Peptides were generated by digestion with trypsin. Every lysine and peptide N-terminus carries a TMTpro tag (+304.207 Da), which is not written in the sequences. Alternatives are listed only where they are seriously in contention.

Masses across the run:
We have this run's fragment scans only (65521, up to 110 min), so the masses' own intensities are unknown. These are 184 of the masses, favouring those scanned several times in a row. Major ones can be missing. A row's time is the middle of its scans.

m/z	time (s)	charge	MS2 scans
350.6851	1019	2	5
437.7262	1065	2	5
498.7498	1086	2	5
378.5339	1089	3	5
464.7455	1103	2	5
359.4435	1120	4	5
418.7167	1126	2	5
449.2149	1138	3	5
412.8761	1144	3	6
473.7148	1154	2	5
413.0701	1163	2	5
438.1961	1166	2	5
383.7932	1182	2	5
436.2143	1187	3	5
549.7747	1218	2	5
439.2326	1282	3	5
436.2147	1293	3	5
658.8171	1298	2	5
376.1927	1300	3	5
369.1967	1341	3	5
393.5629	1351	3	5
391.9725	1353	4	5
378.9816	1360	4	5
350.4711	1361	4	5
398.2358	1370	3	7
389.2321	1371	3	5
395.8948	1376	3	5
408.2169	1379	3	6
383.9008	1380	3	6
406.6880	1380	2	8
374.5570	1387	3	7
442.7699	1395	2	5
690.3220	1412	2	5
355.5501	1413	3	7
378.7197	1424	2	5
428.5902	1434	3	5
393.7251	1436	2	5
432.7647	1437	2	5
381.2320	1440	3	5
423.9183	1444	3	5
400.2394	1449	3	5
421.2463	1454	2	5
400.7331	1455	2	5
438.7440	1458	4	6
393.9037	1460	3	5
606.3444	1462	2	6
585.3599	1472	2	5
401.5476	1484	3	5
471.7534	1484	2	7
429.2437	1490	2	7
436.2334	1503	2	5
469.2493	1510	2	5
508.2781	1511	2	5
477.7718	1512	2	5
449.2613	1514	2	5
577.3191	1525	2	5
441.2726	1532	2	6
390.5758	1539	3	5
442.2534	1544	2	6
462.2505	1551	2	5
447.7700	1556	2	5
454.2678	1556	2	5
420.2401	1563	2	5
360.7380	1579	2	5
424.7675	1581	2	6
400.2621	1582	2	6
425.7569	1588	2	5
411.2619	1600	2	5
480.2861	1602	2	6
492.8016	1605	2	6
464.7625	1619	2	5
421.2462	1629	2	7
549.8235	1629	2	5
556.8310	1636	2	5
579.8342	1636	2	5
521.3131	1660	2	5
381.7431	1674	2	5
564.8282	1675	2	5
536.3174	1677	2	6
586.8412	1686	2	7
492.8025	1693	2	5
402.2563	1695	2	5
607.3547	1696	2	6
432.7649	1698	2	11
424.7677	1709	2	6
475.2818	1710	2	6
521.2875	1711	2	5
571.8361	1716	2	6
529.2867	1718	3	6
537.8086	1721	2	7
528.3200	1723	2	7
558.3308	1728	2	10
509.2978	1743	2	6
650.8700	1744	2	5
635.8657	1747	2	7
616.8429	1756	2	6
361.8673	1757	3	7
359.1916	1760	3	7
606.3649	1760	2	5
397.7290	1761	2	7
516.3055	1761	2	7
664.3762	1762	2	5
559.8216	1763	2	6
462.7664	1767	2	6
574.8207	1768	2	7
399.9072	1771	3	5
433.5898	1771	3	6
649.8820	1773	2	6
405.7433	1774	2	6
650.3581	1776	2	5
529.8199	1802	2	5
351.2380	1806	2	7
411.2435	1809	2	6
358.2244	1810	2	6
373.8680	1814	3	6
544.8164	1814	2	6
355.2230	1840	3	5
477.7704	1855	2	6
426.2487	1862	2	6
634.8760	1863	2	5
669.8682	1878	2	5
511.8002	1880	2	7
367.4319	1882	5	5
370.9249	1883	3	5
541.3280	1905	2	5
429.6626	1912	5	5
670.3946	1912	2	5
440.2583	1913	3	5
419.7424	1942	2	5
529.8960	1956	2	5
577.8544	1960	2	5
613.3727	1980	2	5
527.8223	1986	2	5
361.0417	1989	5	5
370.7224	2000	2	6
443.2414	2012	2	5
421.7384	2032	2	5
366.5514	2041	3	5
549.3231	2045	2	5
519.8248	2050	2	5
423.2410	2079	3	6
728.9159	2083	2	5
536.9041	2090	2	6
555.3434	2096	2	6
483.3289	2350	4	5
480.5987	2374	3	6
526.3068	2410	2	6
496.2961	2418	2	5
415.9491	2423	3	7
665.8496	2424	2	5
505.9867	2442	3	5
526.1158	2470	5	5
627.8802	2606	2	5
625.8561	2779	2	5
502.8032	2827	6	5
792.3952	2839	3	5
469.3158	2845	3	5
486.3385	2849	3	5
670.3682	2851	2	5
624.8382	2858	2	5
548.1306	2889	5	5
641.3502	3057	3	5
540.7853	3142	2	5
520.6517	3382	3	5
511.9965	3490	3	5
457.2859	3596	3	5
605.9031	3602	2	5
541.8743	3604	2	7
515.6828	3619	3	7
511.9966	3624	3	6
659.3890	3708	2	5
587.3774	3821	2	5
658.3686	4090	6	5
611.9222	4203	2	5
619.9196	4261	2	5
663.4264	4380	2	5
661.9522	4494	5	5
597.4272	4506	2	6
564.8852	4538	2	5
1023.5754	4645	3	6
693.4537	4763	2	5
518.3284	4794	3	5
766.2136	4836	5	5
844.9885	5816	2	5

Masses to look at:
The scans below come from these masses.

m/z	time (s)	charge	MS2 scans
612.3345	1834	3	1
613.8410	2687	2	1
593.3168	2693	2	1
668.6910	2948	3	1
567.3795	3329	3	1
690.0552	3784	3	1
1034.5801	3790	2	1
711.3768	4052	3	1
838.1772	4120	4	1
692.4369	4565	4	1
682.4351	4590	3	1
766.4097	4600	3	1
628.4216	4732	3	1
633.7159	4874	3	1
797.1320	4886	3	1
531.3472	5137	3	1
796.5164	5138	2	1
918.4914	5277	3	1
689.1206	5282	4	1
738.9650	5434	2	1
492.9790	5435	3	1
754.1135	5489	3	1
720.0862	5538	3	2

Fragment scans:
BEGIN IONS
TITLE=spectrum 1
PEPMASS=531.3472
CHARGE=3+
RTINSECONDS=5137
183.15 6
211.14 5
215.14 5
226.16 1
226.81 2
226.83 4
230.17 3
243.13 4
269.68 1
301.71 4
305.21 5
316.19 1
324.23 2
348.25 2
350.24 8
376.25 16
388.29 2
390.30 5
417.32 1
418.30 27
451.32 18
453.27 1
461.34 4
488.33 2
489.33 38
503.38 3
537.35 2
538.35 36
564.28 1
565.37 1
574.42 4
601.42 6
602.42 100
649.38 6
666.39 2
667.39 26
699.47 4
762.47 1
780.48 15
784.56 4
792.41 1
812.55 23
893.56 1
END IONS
Explained peaks:
- 183.15: int LP-28
- 211.14: int LP
- 215.14: int LE-28
- 226.16: y1^2
- 243.13: int LE
- 269.68: y2^2
- 305.21: intact tag
- 324.23: int ILP
- 348.25: a1
- 376.25: b1
- 451.32: y1
- 453.27: int PILE
- 461.34: a2
- 489.33: b2
- 538.35: y2
- 574.42: a3
- 602.42: b3
- 649.38: y3-18
- 667.39: y3
- 699.47: b4
- 762.47: y4-18
- 780.48: y4
- 784.56: a5
- 812.55: b5
- 893.56: y5
Assignment: AILPILESK, probability 99%

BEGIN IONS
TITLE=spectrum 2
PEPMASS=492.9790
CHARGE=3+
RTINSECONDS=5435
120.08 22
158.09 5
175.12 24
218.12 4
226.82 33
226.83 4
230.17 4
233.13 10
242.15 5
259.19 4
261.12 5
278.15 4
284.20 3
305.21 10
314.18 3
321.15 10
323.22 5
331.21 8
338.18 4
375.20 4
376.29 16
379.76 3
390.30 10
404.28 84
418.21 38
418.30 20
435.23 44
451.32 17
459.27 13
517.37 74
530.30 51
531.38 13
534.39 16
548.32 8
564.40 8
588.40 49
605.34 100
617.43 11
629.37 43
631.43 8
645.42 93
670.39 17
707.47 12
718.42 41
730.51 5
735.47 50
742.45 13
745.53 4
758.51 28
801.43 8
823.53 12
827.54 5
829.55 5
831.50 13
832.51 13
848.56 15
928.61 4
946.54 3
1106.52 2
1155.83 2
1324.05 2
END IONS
Explained peaks:
- 120.08: F immonium
- 158.09: y1-17
- 175.12: y1
- 284.20: int LVA
- 305.21: intact tag
- 314.18: y3-17
- 331.21: y3
- 390.30: a1
- 418.30: b1
- 459.27: y4
- 530.30: y5
- 531.38: b2
- 588.40: b3
- 629.37: y6
- 707.47: a4
- 735.47: b4
- 742.45: y7
- 848.56: b5
- 946.54: y9
Assignment: ILGFLVAQGVR, probability 99%
Apparently also in the isolation window: VLQLLGLPYR (3+, m/z 492.65): y2 338.18, y3 435.23, b2 517.37, y4 548.32, y5 605.34, b3 645.42, y6 718.42, b4 758.51, y7 831.50, b6 928.61

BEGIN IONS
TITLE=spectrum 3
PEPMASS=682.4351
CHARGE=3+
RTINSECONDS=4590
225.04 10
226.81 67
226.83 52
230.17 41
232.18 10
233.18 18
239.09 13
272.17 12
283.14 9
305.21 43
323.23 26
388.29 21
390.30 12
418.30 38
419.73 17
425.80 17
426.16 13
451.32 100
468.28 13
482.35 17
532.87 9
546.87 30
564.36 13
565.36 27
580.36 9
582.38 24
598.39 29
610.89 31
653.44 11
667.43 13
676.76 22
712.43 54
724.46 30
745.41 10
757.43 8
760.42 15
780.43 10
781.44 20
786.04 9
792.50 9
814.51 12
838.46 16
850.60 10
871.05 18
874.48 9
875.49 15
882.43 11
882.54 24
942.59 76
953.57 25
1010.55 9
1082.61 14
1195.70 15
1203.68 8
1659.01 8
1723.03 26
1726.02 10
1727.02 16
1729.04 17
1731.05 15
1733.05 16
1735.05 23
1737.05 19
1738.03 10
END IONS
Explained peaks:
- 305.21: intact tag
- 390.30: a1
- 418.30: b1
- 425.80: b2^2
- 451.32: y1
- 482.35: b3^2
- 546.87: b4^2
- 582.38: b5^2
- 598.39: y2
- 610.89: b6^2
- 667.43: b7^2
- 676.76: precursor-17^3
- 712.43: y3
- 724.46: b8^2
- 814.51: y9^2
- 850.60: b2
- 882.54: y5
- 953.57: y6
- 1082.61: y7
- 1195.70: y8
Assignment: LKIEAGLNFK, probability 99%
Apparently also in the isolation window: YVDVGATYYFNK (3+, m/z 683.37): y2 565.36, b4 781.44, b5 838.46, y4 875.49, b7 1010.55

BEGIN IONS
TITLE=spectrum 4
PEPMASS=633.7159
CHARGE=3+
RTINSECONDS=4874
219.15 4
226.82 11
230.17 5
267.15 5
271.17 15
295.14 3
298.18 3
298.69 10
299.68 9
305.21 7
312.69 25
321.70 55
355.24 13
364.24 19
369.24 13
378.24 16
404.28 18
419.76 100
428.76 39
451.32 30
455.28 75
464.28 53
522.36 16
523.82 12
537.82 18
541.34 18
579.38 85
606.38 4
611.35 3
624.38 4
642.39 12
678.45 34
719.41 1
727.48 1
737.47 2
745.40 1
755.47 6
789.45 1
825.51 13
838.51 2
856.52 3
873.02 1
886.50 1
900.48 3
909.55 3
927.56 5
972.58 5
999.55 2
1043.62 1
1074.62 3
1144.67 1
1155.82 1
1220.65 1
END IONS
Explained peaks:
- 267.15: int FF-28
- 271.17: b2^2
- 295.14: int FF
- 305.21: intact tag
- 312.69: b3-18^2
- 321.70: b3^2
- 369.24: b4-18^2
- 378.24: b4^2
- 404.28: b1
- 419.76: b5-18^2
- 428.76: b5^2
- 451.32: y1
- 455.28: b6-18^2
- 464.28: b6^2
- 522.36: y2
- 537.82: b7^2
- 541.34: b2
- 579.38: y3
- 611.35: b8^2
- 624.38: b3-18
- 642.39: b3
- 678.45: y4
- 727.48: a4
- 737.47: b4-18
- 755.47: b4
- 825.51: y5
- 838.51: b5-18
- 856.52: b5
- 909.55: b6-18
- 927.56: b6
- 972.58: y6
- 1043.62: y7
- 1074.62: b7
- 1144.67: y8
Assignment: VHTITAFFVGAK, probability 99%

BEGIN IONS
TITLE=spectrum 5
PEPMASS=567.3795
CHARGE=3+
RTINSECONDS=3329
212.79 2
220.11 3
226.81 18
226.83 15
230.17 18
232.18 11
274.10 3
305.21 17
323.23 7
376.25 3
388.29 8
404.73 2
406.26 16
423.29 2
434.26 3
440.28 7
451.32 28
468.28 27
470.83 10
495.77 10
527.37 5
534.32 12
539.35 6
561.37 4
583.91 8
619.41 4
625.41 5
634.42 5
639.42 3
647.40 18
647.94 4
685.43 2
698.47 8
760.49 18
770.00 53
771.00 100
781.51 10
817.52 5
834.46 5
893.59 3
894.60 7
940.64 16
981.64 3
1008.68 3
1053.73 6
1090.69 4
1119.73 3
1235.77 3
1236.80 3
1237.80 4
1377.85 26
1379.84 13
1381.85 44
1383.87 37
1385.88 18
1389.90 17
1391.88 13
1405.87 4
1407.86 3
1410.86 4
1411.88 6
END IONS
Explained peaks:
- 305.21: intact tag
- 406.26: b1
- 451.32: y1
- 470.83: y3^2
- 527.37: y4^2
- 534.32: b2
- 561.37: precursor-18^3
- 583.91: y5^2
- 619.41: a3
- 625.41: b6^2
- 639.42: y6-17^2
- 647.40: b3
- 647.94: y6^2
- 760.49: b4
- 817.52: b5
- 940.64: y3
- 1053.73: y4
Assignment: TQLLGKK, probability 99%

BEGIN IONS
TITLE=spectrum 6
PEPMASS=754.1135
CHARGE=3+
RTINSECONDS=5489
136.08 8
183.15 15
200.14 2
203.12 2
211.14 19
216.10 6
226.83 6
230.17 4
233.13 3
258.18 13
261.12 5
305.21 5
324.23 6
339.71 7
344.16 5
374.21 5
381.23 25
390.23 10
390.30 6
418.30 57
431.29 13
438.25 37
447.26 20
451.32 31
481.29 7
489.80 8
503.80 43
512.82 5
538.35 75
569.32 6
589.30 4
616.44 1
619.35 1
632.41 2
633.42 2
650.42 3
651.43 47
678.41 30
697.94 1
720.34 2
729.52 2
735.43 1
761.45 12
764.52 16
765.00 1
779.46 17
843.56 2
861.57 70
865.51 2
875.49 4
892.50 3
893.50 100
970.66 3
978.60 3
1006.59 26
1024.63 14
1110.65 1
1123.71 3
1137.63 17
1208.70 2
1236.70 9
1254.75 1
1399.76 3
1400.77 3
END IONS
Explained peaks:
- 136.08: Y immonium
- 183.15: int PL-28
- 211.14: int PL
- 216.10: int TN
- 233.13: int PY-28
- 261.12: int PY
- 305.21: intact tag
- 324.23: int PLL
- 374.21: int YPL
- 390.30: a1
- 418.30: b1
- 431.29: y5^2
- 451.32: y1
- 512.82: y6^2
- 538.35: y2
- 589.30: int PYTNI
- 633.42: y3-18
- 650.42: a3
- 651.43: y3
- 678.41: b3
- 720.34: int PYTNIM
- 761.45: b4-18
- 764.52: y4
- 779.46: b4
- 843.56: y5-18
- 861.57: y5
- 865.51: a5
- 875.49: b5-18
- 893.50: b5
- 978.60: a6
- 1006.59: b6
- 1024.63: y6
- 1123.71: y7
- 1137.63: b7
- 1208.70: a8
- 1236.70: b8
- 1254.75: y8
- 1399.76: b9
- 1400.77: b9 isotope
Assignment: LPYTNIMVYPLLSK, probability 99%

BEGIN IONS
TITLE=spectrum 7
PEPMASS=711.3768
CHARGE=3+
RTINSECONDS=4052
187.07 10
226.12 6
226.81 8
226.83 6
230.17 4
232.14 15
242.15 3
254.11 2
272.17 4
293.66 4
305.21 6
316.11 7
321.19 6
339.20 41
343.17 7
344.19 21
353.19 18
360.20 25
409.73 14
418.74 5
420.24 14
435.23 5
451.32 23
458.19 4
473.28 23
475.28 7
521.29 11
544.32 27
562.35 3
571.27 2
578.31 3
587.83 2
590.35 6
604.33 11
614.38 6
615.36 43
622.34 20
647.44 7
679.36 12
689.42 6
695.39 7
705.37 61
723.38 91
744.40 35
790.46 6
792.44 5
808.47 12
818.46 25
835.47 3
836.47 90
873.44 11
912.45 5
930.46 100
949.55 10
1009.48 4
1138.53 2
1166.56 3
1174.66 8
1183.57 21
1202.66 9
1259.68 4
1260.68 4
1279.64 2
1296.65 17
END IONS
Explained peaks:
- 187.07: int GE
- 232.14: y2
- 242.15: int IQ
- 254.11: int D(-18.01)GV
- 305.21: intact tag
- 316.11: int GEE
- 343.17: y3-17
- 360.20: y3
- 420.24: b1
- 473.28: y4
- 521.29: b2
- 544.32: y5
- 604.33: b3-18
- 615.36: y6
- 622.34: b3
- 695.39: a4
- 705.37: y14^2
- 723.38: b4
- 744.40: y7
- 808.47: a5
- 818.46: b5-18
- 836.47: b5
- 873.44: y8
- 912.45: y9-18
- 930.46: y9
- 949.55: b6
- 1174.66: a9
- 1183.57: y12
- 1202.66: b9
- 1259.68: b10
- 1260.68: b10 isotope
- 1296.65: y13
Assignment: DTTTIID(-18.01)GVGEEAAIQGR, probability 85%

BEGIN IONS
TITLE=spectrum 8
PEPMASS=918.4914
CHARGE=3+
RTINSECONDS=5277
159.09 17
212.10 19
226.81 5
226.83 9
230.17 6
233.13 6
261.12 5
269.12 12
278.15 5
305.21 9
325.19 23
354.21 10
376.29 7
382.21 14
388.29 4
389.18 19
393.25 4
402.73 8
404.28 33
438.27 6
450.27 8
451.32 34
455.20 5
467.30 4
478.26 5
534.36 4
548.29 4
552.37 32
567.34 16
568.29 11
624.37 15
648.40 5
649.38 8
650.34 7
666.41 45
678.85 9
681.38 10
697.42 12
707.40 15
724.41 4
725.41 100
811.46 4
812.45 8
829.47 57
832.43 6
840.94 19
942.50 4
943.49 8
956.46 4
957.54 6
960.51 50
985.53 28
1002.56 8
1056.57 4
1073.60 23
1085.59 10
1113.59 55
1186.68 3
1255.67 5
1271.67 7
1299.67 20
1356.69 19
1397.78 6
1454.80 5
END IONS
Explained peaks:
- 159.09: W immonium
- 212.10: int PN
- 233.13: int PY-28
- 261.12: int PY
- 269.12: int GPN
- 305.21: intact tag
- 325.19: int PNL
- 376.29: a1
- 382.21: int GPNL
- 389.18: int PYQ
- 404.28: b1
- 438.27: int PNLL
- 451.32: y1
- 455.20: int WGPN
- 534.36: y2-18
- 552.37: y2
- 567.34: b2
- 624.37: b3
- 648.40: y3-18
- 649.38: y3-17
- 666.41: y3
- 697.42: a4
- 707.40: b4-18
- 725.41: b4
- 811.46: y4-18
- 812.45: y4-17
- 829.47: y4
- 942.50: y5-18
- 943.49: y5-17
- 960.51: y5
- 985.53: b6
- 1056.57: y6-17
- 1073.60: y6
- 1085.59: a7
- 1113.59: b7
- 1186.68: y7
- 1271.67: a8
- 1299.67: b8
- 1356.69: b9
- 1397.78: y9
- 1454.80: y10
Assignment: VYGTPYQWGPNLLMYNTK, probability 99%

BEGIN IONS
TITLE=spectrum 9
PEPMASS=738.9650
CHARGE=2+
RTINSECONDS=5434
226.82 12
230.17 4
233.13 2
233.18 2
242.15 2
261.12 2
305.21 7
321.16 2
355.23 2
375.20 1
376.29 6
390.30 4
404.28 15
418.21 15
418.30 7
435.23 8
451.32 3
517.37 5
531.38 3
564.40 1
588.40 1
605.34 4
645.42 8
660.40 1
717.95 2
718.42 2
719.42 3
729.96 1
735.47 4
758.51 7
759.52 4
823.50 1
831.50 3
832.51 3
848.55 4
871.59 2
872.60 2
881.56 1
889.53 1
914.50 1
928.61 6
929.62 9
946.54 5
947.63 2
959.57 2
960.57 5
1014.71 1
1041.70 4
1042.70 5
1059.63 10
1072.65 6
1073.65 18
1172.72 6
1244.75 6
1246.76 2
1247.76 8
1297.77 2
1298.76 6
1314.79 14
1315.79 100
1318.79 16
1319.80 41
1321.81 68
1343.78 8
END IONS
The same neutral mass as scan 2, in a different charge state and at about the same time. The peaks in common include scan 2's b1, b2, b3, b4, b5 and y9.
Explained peaks:
- 305.21: intact tag
- 390.30: a1
- 418.30: b1
- 531.38: b2
- 588.40: b3
- 729.96: precursor-18^2
- 735.47: b4
- 848.55: b5
- 889.53: y8
- 929.62: b6-18
- 946.54: y9
- 947.63: b6
- 1059.63: y10
Assignment: ILGFLVAQGVR, probability 90%
Apparently also in the isolation window: VLQLLGLPYR (2+, m/z 738.47): y3 435.23, b2 517.37, y5 605.34, b3 645.42, y6 718.42, b4 758.51, y7 831.50, b5 871.59, b6 928.61, y8 959.57, b7 1041.70, y9 1072.65

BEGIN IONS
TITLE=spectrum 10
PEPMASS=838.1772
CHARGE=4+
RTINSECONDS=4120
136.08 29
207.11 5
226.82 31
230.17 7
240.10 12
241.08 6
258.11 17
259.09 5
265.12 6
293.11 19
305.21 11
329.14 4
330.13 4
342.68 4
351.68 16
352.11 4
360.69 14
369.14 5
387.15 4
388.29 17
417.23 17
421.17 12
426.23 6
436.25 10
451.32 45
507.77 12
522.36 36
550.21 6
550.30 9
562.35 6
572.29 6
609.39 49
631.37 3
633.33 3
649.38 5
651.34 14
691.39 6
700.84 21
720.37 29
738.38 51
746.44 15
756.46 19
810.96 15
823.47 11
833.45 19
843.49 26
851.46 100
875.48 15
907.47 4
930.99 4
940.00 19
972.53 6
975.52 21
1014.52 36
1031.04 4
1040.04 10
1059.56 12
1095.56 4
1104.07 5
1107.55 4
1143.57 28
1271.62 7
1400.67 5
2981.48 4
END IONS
Explained peaks:
- 136.08: Y immonium
- 240.10: int EQ-18
- 241.08: int EE-18
- 258.11: int EQ
- 259.09: int EE
- 265.12: int YE-28
- 293.11: int YE
- 305.21: intact tag
- 329.14: int QEA
- 330.13: int EAE
- 369.14: int EQE-18
- 387.15: int EQE
- 421.17: int YEQ
- 436.25: b1
- 451.32: y1
- 522.36: y2
- 550.21: int YEQE
- 550.30: b2
- 562.35: int EK
- 609.39: y3
- 631.37: int EKS-18
- 633.33: b3-18
- 649.38: int EKS
- 651.34: b3
- 691.39: int EEK
- 720.37: b4-18
- 738.38: b4
- 746.44: y8^2
- 756.46: y4
- 810.96: y9^2
- 823.47: a5
- 833.45: b5-18
- 843.49: y5
- 851.46: b5
- 875.48: y10^2
- 930.99: y11-18^2
- 940.00: y11^2
- 972.53: y6
- 975.52: y12^2
- 1014.52: b6
- 1031.04: y13-18^2
- 1040.04: y13^2
- 1059.56: y7
- 1095.56: y14-17^2
- 1104.07: y14^2
- 1143.57: b7
- 1271.62: b8
- 1400.67: b9
Assignment: MNTSIYEQEAEEEKSESFSAK, probability 99%

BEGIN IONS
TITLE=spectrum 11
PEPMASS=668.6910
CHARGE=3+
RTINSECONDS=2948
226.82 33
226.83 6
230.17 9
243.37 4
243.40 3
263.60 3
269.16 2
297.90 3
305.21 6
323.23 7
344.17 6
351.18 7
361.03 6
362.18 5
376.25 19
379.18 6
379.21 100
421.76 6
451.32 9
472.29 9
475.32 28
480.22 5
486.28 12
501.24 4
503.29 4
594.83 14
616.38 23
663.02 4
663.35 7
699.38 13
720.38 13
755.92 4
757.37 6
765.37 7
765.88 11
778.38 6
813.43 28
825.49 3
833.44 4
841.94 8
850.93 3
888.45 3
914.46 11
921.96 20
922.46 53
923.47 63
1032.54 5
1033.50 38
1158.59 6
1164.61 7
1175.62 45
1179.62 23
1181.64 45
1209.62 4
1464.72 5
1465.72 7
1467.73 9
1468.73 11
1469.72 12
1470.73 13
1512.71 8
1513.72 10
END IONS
Explained peaks:
- 305.21: intact tag
- 362.18: y3-17
- 376.25: b1
- 379.21: y3
- 421.76: b5^2
- 475.32: b2
- 486.28: b6^2
- 699.38: b11^2
- 755.92: b12^2
- 765.37: y14^2
- 765.88: y14^2 isotope
- 778.38: y7
- 813.43: b13^2
- 825.49: b5-17
- 833.44: b14-17^2
- 841.94: b14^2
- 1033.50: y10
- 1512.71: y14-17
- 1513.72: y14-17 isotope
Assignment: AVPNREPGTGNIN(+0.98)GFR, probability 99%

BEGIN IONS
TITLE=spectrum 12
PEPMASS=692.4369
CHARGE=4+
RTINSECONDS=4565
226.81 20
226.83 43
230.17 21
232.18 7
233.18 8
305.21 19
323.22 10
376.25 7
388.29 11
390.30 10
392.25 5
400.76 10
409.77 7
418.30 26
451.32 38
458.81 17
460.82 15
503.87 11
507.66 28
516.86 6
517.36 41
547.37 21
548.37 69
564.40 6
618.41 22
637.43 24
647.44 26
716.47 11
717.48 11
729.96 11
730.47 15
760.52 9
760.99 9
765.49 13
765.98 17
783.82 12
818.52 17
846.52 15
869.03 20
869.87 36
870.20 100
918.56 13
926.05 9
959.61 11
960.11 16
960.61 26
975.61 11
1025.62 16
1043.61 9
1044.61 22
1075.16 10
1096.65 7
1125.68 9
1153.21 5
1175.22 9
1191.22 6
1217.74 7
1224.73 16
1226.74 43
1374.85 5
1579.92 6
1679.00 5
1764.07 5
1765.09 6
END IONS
Explained peaks:
- 305.21: intact tag
- 390.30: a1
- 418.30: b1
- 451.32: y1
- 458.81: y5^2
- 507.66: y8^3
- 517.36: b2
- 618.41: b3
- 647.44: y3
- 717.48: b4
- 760.52: y4
- 760.99: y8^2
- 783.82: y16^3
- 818.52: b5
- 869.03: y10^2
- 918.56: y11^2
- 926.05: b12^2
- 1025.62: y13^2
- 1075.16: y14^2
- 1125.68: y15^2
- 1175.22: y16^2
Assignment: IVTVTLVTDKGDRIPVK, probability 98%

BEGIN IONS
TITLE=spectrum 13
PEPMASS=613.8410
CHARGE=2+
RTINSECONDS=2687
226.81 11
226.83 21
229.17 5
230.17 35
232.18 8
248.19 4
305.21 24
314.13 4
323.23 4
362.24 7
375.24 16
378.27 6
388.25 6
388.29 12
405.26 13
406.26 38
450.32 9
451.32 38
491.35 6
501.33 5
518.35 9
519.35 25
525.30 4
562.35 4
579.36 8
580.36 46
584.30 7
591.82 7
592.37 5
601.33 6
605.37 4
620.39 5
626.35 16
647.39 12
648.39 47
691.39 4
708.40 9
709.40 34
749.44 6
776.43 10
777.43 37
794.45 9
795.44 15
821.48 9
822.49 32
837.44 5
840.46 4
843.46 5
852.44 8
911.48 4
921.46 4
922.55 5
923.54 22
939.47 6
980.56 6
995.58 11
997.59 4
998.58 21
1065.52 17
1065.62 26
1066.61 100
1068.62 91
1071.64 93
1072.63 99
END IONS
Explained peaks:
- 305.21: intact tag
- 362.24: b1
- 375.24: y3
- 525.30: b2
- 584.30: y5-17
- 601.33: y5
- 626.35: b3
- 852.44: b5
- 911.48: a6
- 921.46: b6-18
- 939.47: b6
Assignment: GYTPESIR, probability 90%

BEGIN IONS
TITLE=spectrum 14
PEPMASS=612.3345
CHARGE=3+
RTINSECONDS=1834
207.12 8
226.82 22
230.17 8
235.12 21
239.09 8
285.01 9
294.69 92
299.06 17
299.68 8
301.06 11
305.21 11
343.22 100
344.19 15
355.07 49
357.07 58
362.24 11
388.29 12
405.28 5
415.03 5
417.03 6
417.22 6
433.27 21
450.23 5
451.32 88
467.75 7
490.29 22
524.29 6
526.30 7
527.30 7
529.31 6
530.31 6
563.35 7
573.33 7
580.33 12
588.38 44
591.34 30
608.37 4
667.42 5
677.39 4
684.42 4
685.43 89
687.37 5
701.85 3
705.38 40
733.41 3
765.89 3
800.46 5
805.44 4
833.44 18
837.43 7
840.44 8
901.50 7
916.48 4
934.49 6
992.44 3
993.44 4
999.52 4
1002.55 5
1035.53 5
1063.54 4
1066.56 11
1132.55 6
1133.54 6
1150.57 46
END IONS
Explained peaks:
- 207.12: int PH-28
- 235.12: int PH
- 294.69: y2^2
- 305.21: intact tag
- 343.22: y3^2
- 362.24: b1
- 405.28: a2
- 433.27: b2
- 451.32: y1
- 490.29: b3
- 563.35: a4
- 573.33: b4-18
- 588.38: y2
- 591.34: b4
- 667.42: y3-18
- 677.39: a5
- 685.43: y3
- 687.37: b5-18
- 705.38: b5
- 800.46: y4
- 805.44: a6
- 833.44: b6
- 901.50: y5
- 916.48: b7-18
- 934.49: b7
- 1002.55: y6
- 1035.53: b8
- 1132.55: b9-18
- 1133.54: b9-17
- 1150.57: b9
Assignment: GAGTNQTTDPHK, probability 99%

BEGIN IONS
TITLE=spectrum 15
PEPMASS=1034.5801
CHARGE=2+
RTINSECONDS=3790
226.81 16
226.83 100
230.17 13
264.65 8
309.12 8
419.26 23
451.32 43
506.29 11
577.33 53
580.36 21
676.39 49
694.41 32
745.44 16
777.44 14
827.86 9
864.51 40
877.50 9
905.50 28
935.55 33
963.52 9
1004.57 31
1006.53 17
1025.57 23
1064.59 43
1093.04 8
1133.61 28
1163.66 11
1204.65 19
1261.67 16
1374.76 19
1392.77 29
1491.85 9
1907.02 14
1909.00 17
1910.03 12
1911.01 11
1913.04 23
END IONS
Explained peaks:
- 419.26: b1
- 451.32: y1
- 506.29: b2
- 577.33: b3
- 580.36: y2
- 676.39: b4
- 694.41: y3
- 777.44: b5
- 864.51: y5
- 877.50: a6
- 905.50: b6
- 935.55: y6
- 1004.57: b7
- 1025.57: precursor-18^2
- 1064.59: y7
- 1133.61: b8
- 1163.66: y8
- 1204.65: b9
- 1261.67: b10
- 1374.76: b11
- 1392.77: y10
- 1491.85: y11
Assignment: NSAVTQVEAGLNEK, probability 99%

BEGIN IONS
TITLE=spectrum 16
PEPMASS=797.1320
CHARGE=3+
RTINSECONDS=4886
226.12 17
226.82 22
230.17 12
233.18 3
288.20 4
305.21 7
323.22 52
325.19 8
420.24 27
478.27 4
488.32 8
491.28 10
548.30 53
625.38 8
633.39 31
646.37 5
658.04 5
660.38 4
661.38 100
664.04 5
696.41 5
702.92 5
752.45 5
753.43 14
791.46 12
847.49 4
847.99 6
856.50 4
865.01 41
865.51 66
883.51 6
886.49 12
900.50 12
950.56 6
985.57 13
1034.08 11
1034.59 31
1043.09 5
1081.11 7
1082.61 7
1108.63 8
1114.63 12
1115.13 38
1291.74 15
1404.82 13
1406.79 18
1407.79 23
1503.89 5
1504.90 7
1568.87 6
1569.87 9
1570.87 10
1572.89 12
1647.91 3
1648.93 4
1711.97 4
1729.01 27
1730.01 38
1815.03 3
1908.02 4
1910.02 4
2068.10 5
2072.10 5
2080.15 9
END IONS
Explained peaks: none
Assignment: none found

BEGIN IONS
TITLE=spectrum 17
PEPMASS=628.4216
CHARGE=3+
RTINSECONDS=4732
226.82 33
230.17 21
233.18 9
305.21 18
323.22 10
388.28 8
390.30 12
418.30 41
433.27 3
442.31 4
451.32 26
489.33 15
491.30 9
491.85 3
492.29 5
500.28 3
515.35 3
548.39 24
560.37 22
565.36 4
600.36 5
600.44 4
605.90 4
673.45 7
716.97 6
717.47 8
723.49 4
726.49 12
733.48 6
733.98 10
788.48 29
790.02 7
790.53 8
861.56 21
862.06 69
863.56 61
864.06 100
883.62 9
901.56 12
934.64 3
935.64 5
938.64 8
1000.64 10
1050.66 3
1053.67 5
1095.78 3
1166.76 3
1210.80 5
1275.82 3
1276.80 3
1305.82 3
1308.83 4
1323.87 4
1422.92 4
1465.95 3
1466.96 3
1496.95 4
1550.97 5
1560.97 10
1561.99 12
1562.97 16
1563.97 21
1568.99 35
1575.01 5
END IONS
Explained peaks:
- 305.21: intact tag
- 390.30: a1
- 418.30: b1
- 442.31: y2^2
- 451.32: y1
- 489.33: b2
- 491.85: y3^2
- 548.39: y4^2
- 560.37: b3
- 605.90: y5^2
- 673.45: b4
- 716.97: b8^2
- 717.47: b8^2 isotope
- 733.48: y8^2
- 733.98: y8^2 isotope
- 788.48: b5
- 883.62: y2
- 901.56: b6
- 1000.64: b7
- 1095.78: y4
- 1210.80: y5
- 1323.87: y6
- 1465.95: y8
- 1466.96: y8 isotope
Assignment: LAALDLVKK, probability 99%

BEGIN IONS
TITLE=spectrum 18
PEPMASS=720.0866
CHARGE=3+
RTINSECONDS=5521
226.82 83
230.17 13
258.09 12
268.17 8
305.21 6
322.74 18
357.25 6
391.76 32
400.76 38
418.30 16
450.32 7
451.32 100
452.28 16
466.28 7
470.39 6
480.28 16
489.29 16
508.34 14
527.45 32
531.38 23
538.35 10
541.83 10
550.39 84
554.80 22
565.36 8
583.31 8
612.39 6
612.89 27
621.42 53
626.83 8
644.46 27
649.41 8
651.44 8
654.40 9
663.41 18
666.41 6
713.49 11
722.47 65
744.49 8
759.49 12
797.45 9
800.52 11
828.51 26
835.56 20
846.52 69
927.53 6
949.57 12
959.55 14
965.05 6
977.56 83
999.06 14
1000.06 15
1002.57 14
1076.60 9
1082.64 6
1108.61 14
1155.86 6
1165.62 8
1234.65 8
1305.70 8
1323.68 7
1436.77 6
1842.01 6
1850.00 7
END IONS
Explained peaks: none
Assignment: unassigned

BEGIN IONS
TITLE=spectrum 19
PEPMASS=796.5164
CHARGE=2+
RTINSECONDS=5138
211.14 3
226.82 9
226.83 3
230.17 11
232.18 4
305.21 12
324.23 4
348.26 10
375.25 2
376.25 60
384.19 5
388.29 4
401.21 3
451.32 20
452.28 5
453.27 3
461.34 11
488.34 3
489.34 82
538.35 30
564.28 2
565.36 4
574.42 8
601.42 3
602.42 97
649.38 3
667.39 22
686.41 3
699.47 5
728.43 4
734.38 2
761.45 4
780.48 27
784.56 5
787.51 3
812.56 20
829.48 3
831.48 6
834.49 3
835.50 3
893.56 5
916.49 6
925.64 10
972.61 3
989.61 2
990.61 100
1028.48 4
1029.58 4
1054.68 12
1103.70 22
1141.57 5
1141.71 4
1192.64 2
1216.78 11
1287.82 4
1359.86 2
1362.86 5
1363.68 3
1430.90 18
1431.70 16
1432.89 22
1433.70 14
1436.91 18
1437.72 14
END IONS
Same neutral mass as scan 1, at another charge and at about the same time. Recurring here: scan 1's b3, b4, b5, y1, y2, y3, y4 and y5.
Explained peaks:
- 211.14: int LP
- 305.21: intact tag
- 324.23: int ILP
- 348.26: a1
- 376.25: b1
- 451.32: y1
- 453.27: int PILE
- 461.34: a2
- 489.34: b2
- 538.35: y2
- 574.42: a3
- 602.42: b3
- 649.38: y3-18
- 667.39: y3
- 699.47: b4
- 780.48: y4
- 784.56: a5
- 787.51: precursor-18^2
- 812.56: b5
- 893.56: y5
- 925.64: b6
- 972.61: y6-18
- 990.61: y6
- 1054.68: b7
- 1103.70: y7
- 1141.71: b8
- 1216.78: y8
Assignment: AILPILESK, probability 99%

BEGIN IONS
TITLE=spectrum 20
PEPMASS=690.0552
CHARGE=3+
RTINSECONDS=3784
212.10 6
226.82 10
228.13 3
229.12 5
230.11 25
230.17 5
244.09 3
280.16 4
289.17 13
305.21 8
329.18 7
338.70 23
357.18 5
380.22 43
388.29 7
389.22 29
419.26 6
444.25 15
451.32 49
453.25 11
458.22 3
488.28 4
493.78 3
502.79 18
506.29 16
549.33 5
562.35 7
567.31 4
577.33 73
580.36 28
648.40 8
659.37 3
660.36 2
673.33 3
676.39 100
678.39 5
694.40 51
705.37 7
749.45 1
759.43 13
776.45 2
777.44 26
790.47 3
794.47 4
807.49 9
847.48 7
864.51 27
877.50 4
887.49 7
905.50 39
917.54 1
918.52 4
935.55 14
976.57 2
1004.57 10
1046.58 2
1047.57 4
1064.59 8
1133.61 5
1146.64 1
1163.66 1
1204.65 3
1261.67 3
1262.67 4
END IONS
The same neutral mass as scan 15, at another charge and at about the same time. Recurring here: that scan's b10, y1, y2, y3, y5, y6, y7 and y8.
Explained peaks:
- 212.10: int TQ-18
- 228.13: int QV
- 229.12: int VE
- 230.11: int TQ
- 244.09: int NE
- 305.21: intact tag
- 329.18: int VTQ
- 338.70: y3-18^2
- 357.18: int QVE
- 419.26: b1
- 451.32: y1
- 458.22: int TQVE
- 488.28: b2-18
- 506.29: b2
- 549.33: a3
- 562.35: y2-18
- 577.33: b3
- 580.36: y2
- 648.40: a4
- 659.37: b4-17
- 676.39: b4
- 694.40: y3
- 749.45: a5
- 759.43: b5-18
- 777.44: b5
- 790.47: y4-17
- 807.49: y4
- 847.48: y5-17
- 864.51: y5
- 877.50: a6
- 887.49: b6-18
- 905.50: b6
- 917.54: y6-18
- 918.52: y6-17
- 935.55: y6
- 976.57: a7
- 1004.57: b7
- 1046.58: y7-18
- 1047.57: y7-17
- 1064.59: y7
- 1133.61: b8
- 1146.64: y8-17
- 1163.66: y8
- 1204.65: b9
- 1261.67: b10
- 1262.67: b10 isotope
Assignment: NSAVTQVEAGLNEK, probability 99%

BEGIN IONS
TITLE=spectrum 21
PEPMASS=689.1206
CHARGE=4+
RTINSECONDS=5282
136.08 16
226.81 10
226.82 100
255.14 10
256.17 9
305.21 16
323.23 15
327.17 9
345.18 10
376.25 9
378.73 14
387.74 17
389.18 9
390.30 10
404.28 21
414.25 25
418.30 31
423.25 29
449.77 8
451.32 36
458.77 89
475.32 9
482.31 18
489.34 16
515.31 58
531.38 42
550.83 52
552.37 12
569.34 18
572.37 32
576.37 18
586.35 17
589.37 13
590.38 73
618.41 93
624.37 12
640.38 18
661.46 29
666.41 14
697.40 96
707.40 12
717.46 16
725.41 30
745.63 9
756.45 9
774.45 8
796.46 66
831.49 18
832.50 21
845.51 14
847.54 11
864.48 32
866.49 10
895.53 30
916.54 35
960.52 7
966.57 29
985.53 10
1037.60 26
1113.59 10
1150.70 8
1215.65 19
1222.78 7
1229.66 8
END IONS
Same neutral mass as scan 8, at another charge and at about the same time. The peaks in common include scan 8's b3, b4, b6, b7, y1, y2, y3 and y5.
Explained peaks:
- 136.08: Y immonium
- 305.21: intact tag
- 404.28: b1
- 451.32: y1
- 552.37: y2
- 624.37: b3
- 666.41: y3
- 707.40: b4-18
- 725.41: b4
- 960.52: y5
- 985.53: b6
- 1113.59: b7
Assignment: VYGTPYQWGPNLLMYNTK, probability 90%
Apparently also in the isolation window: ALTPSAALAAVVGASPLPR (3+, m/z 689.41): y4 482.31, b2 489.34, y5 569.34, b3 590.38, y6 640.38, y7 697.40, y8 796.46, b6 845.51, y9 895.53, b7 916.54, y10 966.57, y11 1037.60, y12 1150.70

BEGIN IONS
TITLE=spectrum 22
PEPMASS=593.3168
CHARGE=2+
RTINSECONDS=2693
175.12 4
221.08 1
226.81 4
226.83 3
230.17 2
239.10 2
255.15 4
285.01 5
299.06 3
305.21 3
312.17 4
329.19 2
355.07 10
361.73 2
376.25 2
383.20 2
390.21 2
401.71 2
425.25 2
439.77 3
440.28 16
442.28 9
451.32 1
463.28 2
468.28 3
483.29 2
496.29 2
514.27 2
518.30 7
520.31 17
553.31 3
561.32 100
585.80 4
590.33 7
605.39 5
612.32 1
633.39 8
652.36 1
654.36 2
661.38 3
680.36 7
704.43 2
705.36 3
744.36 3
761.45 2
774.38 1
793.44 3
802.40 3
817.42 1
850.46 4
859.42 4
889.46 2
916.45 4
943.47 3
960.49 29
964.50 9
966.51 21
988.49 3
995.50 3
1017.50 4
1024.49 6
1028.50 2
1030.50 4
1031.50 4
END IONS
Explained peaks:
- 175.12: y1
- 255.15: y2-17
- 305.21: intact tag
- 312.17: y3-17
- 329.19: y3
- 425.25: y4-17
- 440.28: a1
- 442.28: y4
- 468.28: b1
- 553.31: y5-18
- 561.32: precursor-64^2
- 654.36: y6-64
- 680.36: b3-64
- 744.36: b3
- 793.44: b4-64
- 850.46: b5-64
Assignment: YM(+15.99)ELGPR, probability 90%

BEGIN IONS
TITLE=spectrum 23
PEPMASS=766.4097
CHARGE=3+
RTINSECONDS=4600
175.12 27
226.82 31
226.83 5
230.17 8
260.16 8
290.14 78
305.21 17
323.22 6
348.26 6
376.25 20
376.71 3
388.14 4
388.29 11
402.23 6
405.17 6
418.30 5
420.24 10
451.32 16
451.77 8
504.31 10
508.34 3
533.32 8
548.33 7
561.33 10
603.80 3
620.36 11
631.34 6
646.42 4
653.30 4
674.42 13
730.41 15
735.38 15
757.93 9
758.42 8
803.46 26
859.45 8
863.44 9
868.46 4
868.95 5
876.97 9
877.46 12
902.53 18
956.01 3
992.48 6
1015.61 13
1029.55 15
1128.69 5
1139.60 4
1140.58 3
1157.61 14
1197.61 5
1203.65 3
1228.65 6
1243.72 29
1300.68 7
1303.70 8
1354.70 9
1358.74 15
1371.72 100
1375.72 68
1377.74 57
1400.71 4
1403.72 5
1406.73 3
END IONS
Explained peaks:
- 260.16: y2
- 305.21: intact tag
- 420.24: b1
- 533.32: b2
- 620.36: b3
- 735.38: b4
- 863.44: b5
- 876.97: b10^2
- 992.48: b6
Assignment: DISDQENVDKWVLQ, probability 70%

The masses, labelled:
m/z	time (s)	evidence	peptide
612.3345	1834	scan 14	GAGTNQTTDPHK
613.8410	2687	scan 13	GYTPESIR
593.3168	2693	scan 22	YM(+15.99)ELGPR
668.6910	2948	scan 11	AVPNREPGTGNIN(+0.98)GFR
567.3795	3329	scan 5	TQLLGKK
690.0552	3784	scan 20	NSAVTQVEAGLNEK
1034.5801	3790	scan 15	NSAVTQVEAGLNEK
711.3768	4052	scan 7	DTTTIID(-18.01)GVGEEAAIQGR
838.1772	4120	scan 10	MNTSIYEQEAEEEKSESFSAK
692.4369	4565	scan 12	IVTVTLVTDKGDRIPVK
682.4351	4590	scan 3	LKIEAGLNFK
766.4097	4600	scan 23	DISDQENVDKWVLQ (uncertain)
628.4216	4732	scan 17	LAALDLVKK
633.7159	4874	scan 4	VHTITAFFVGAK
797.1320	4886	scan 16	not assigned
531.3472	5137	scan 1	AILPILESK
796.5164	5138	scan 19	AILPILESK
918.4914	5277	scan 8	VYGTPYQWGPNLLMYNTK
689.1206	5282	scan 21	VYGTPYQWGPNLLMYNTK
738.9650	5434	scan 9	ILGFLVAQGVR
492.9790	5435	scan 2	ILGFLVAQGVR
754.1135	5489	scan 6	LPYTNIMVYPLLSK
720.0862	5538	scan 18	not assigned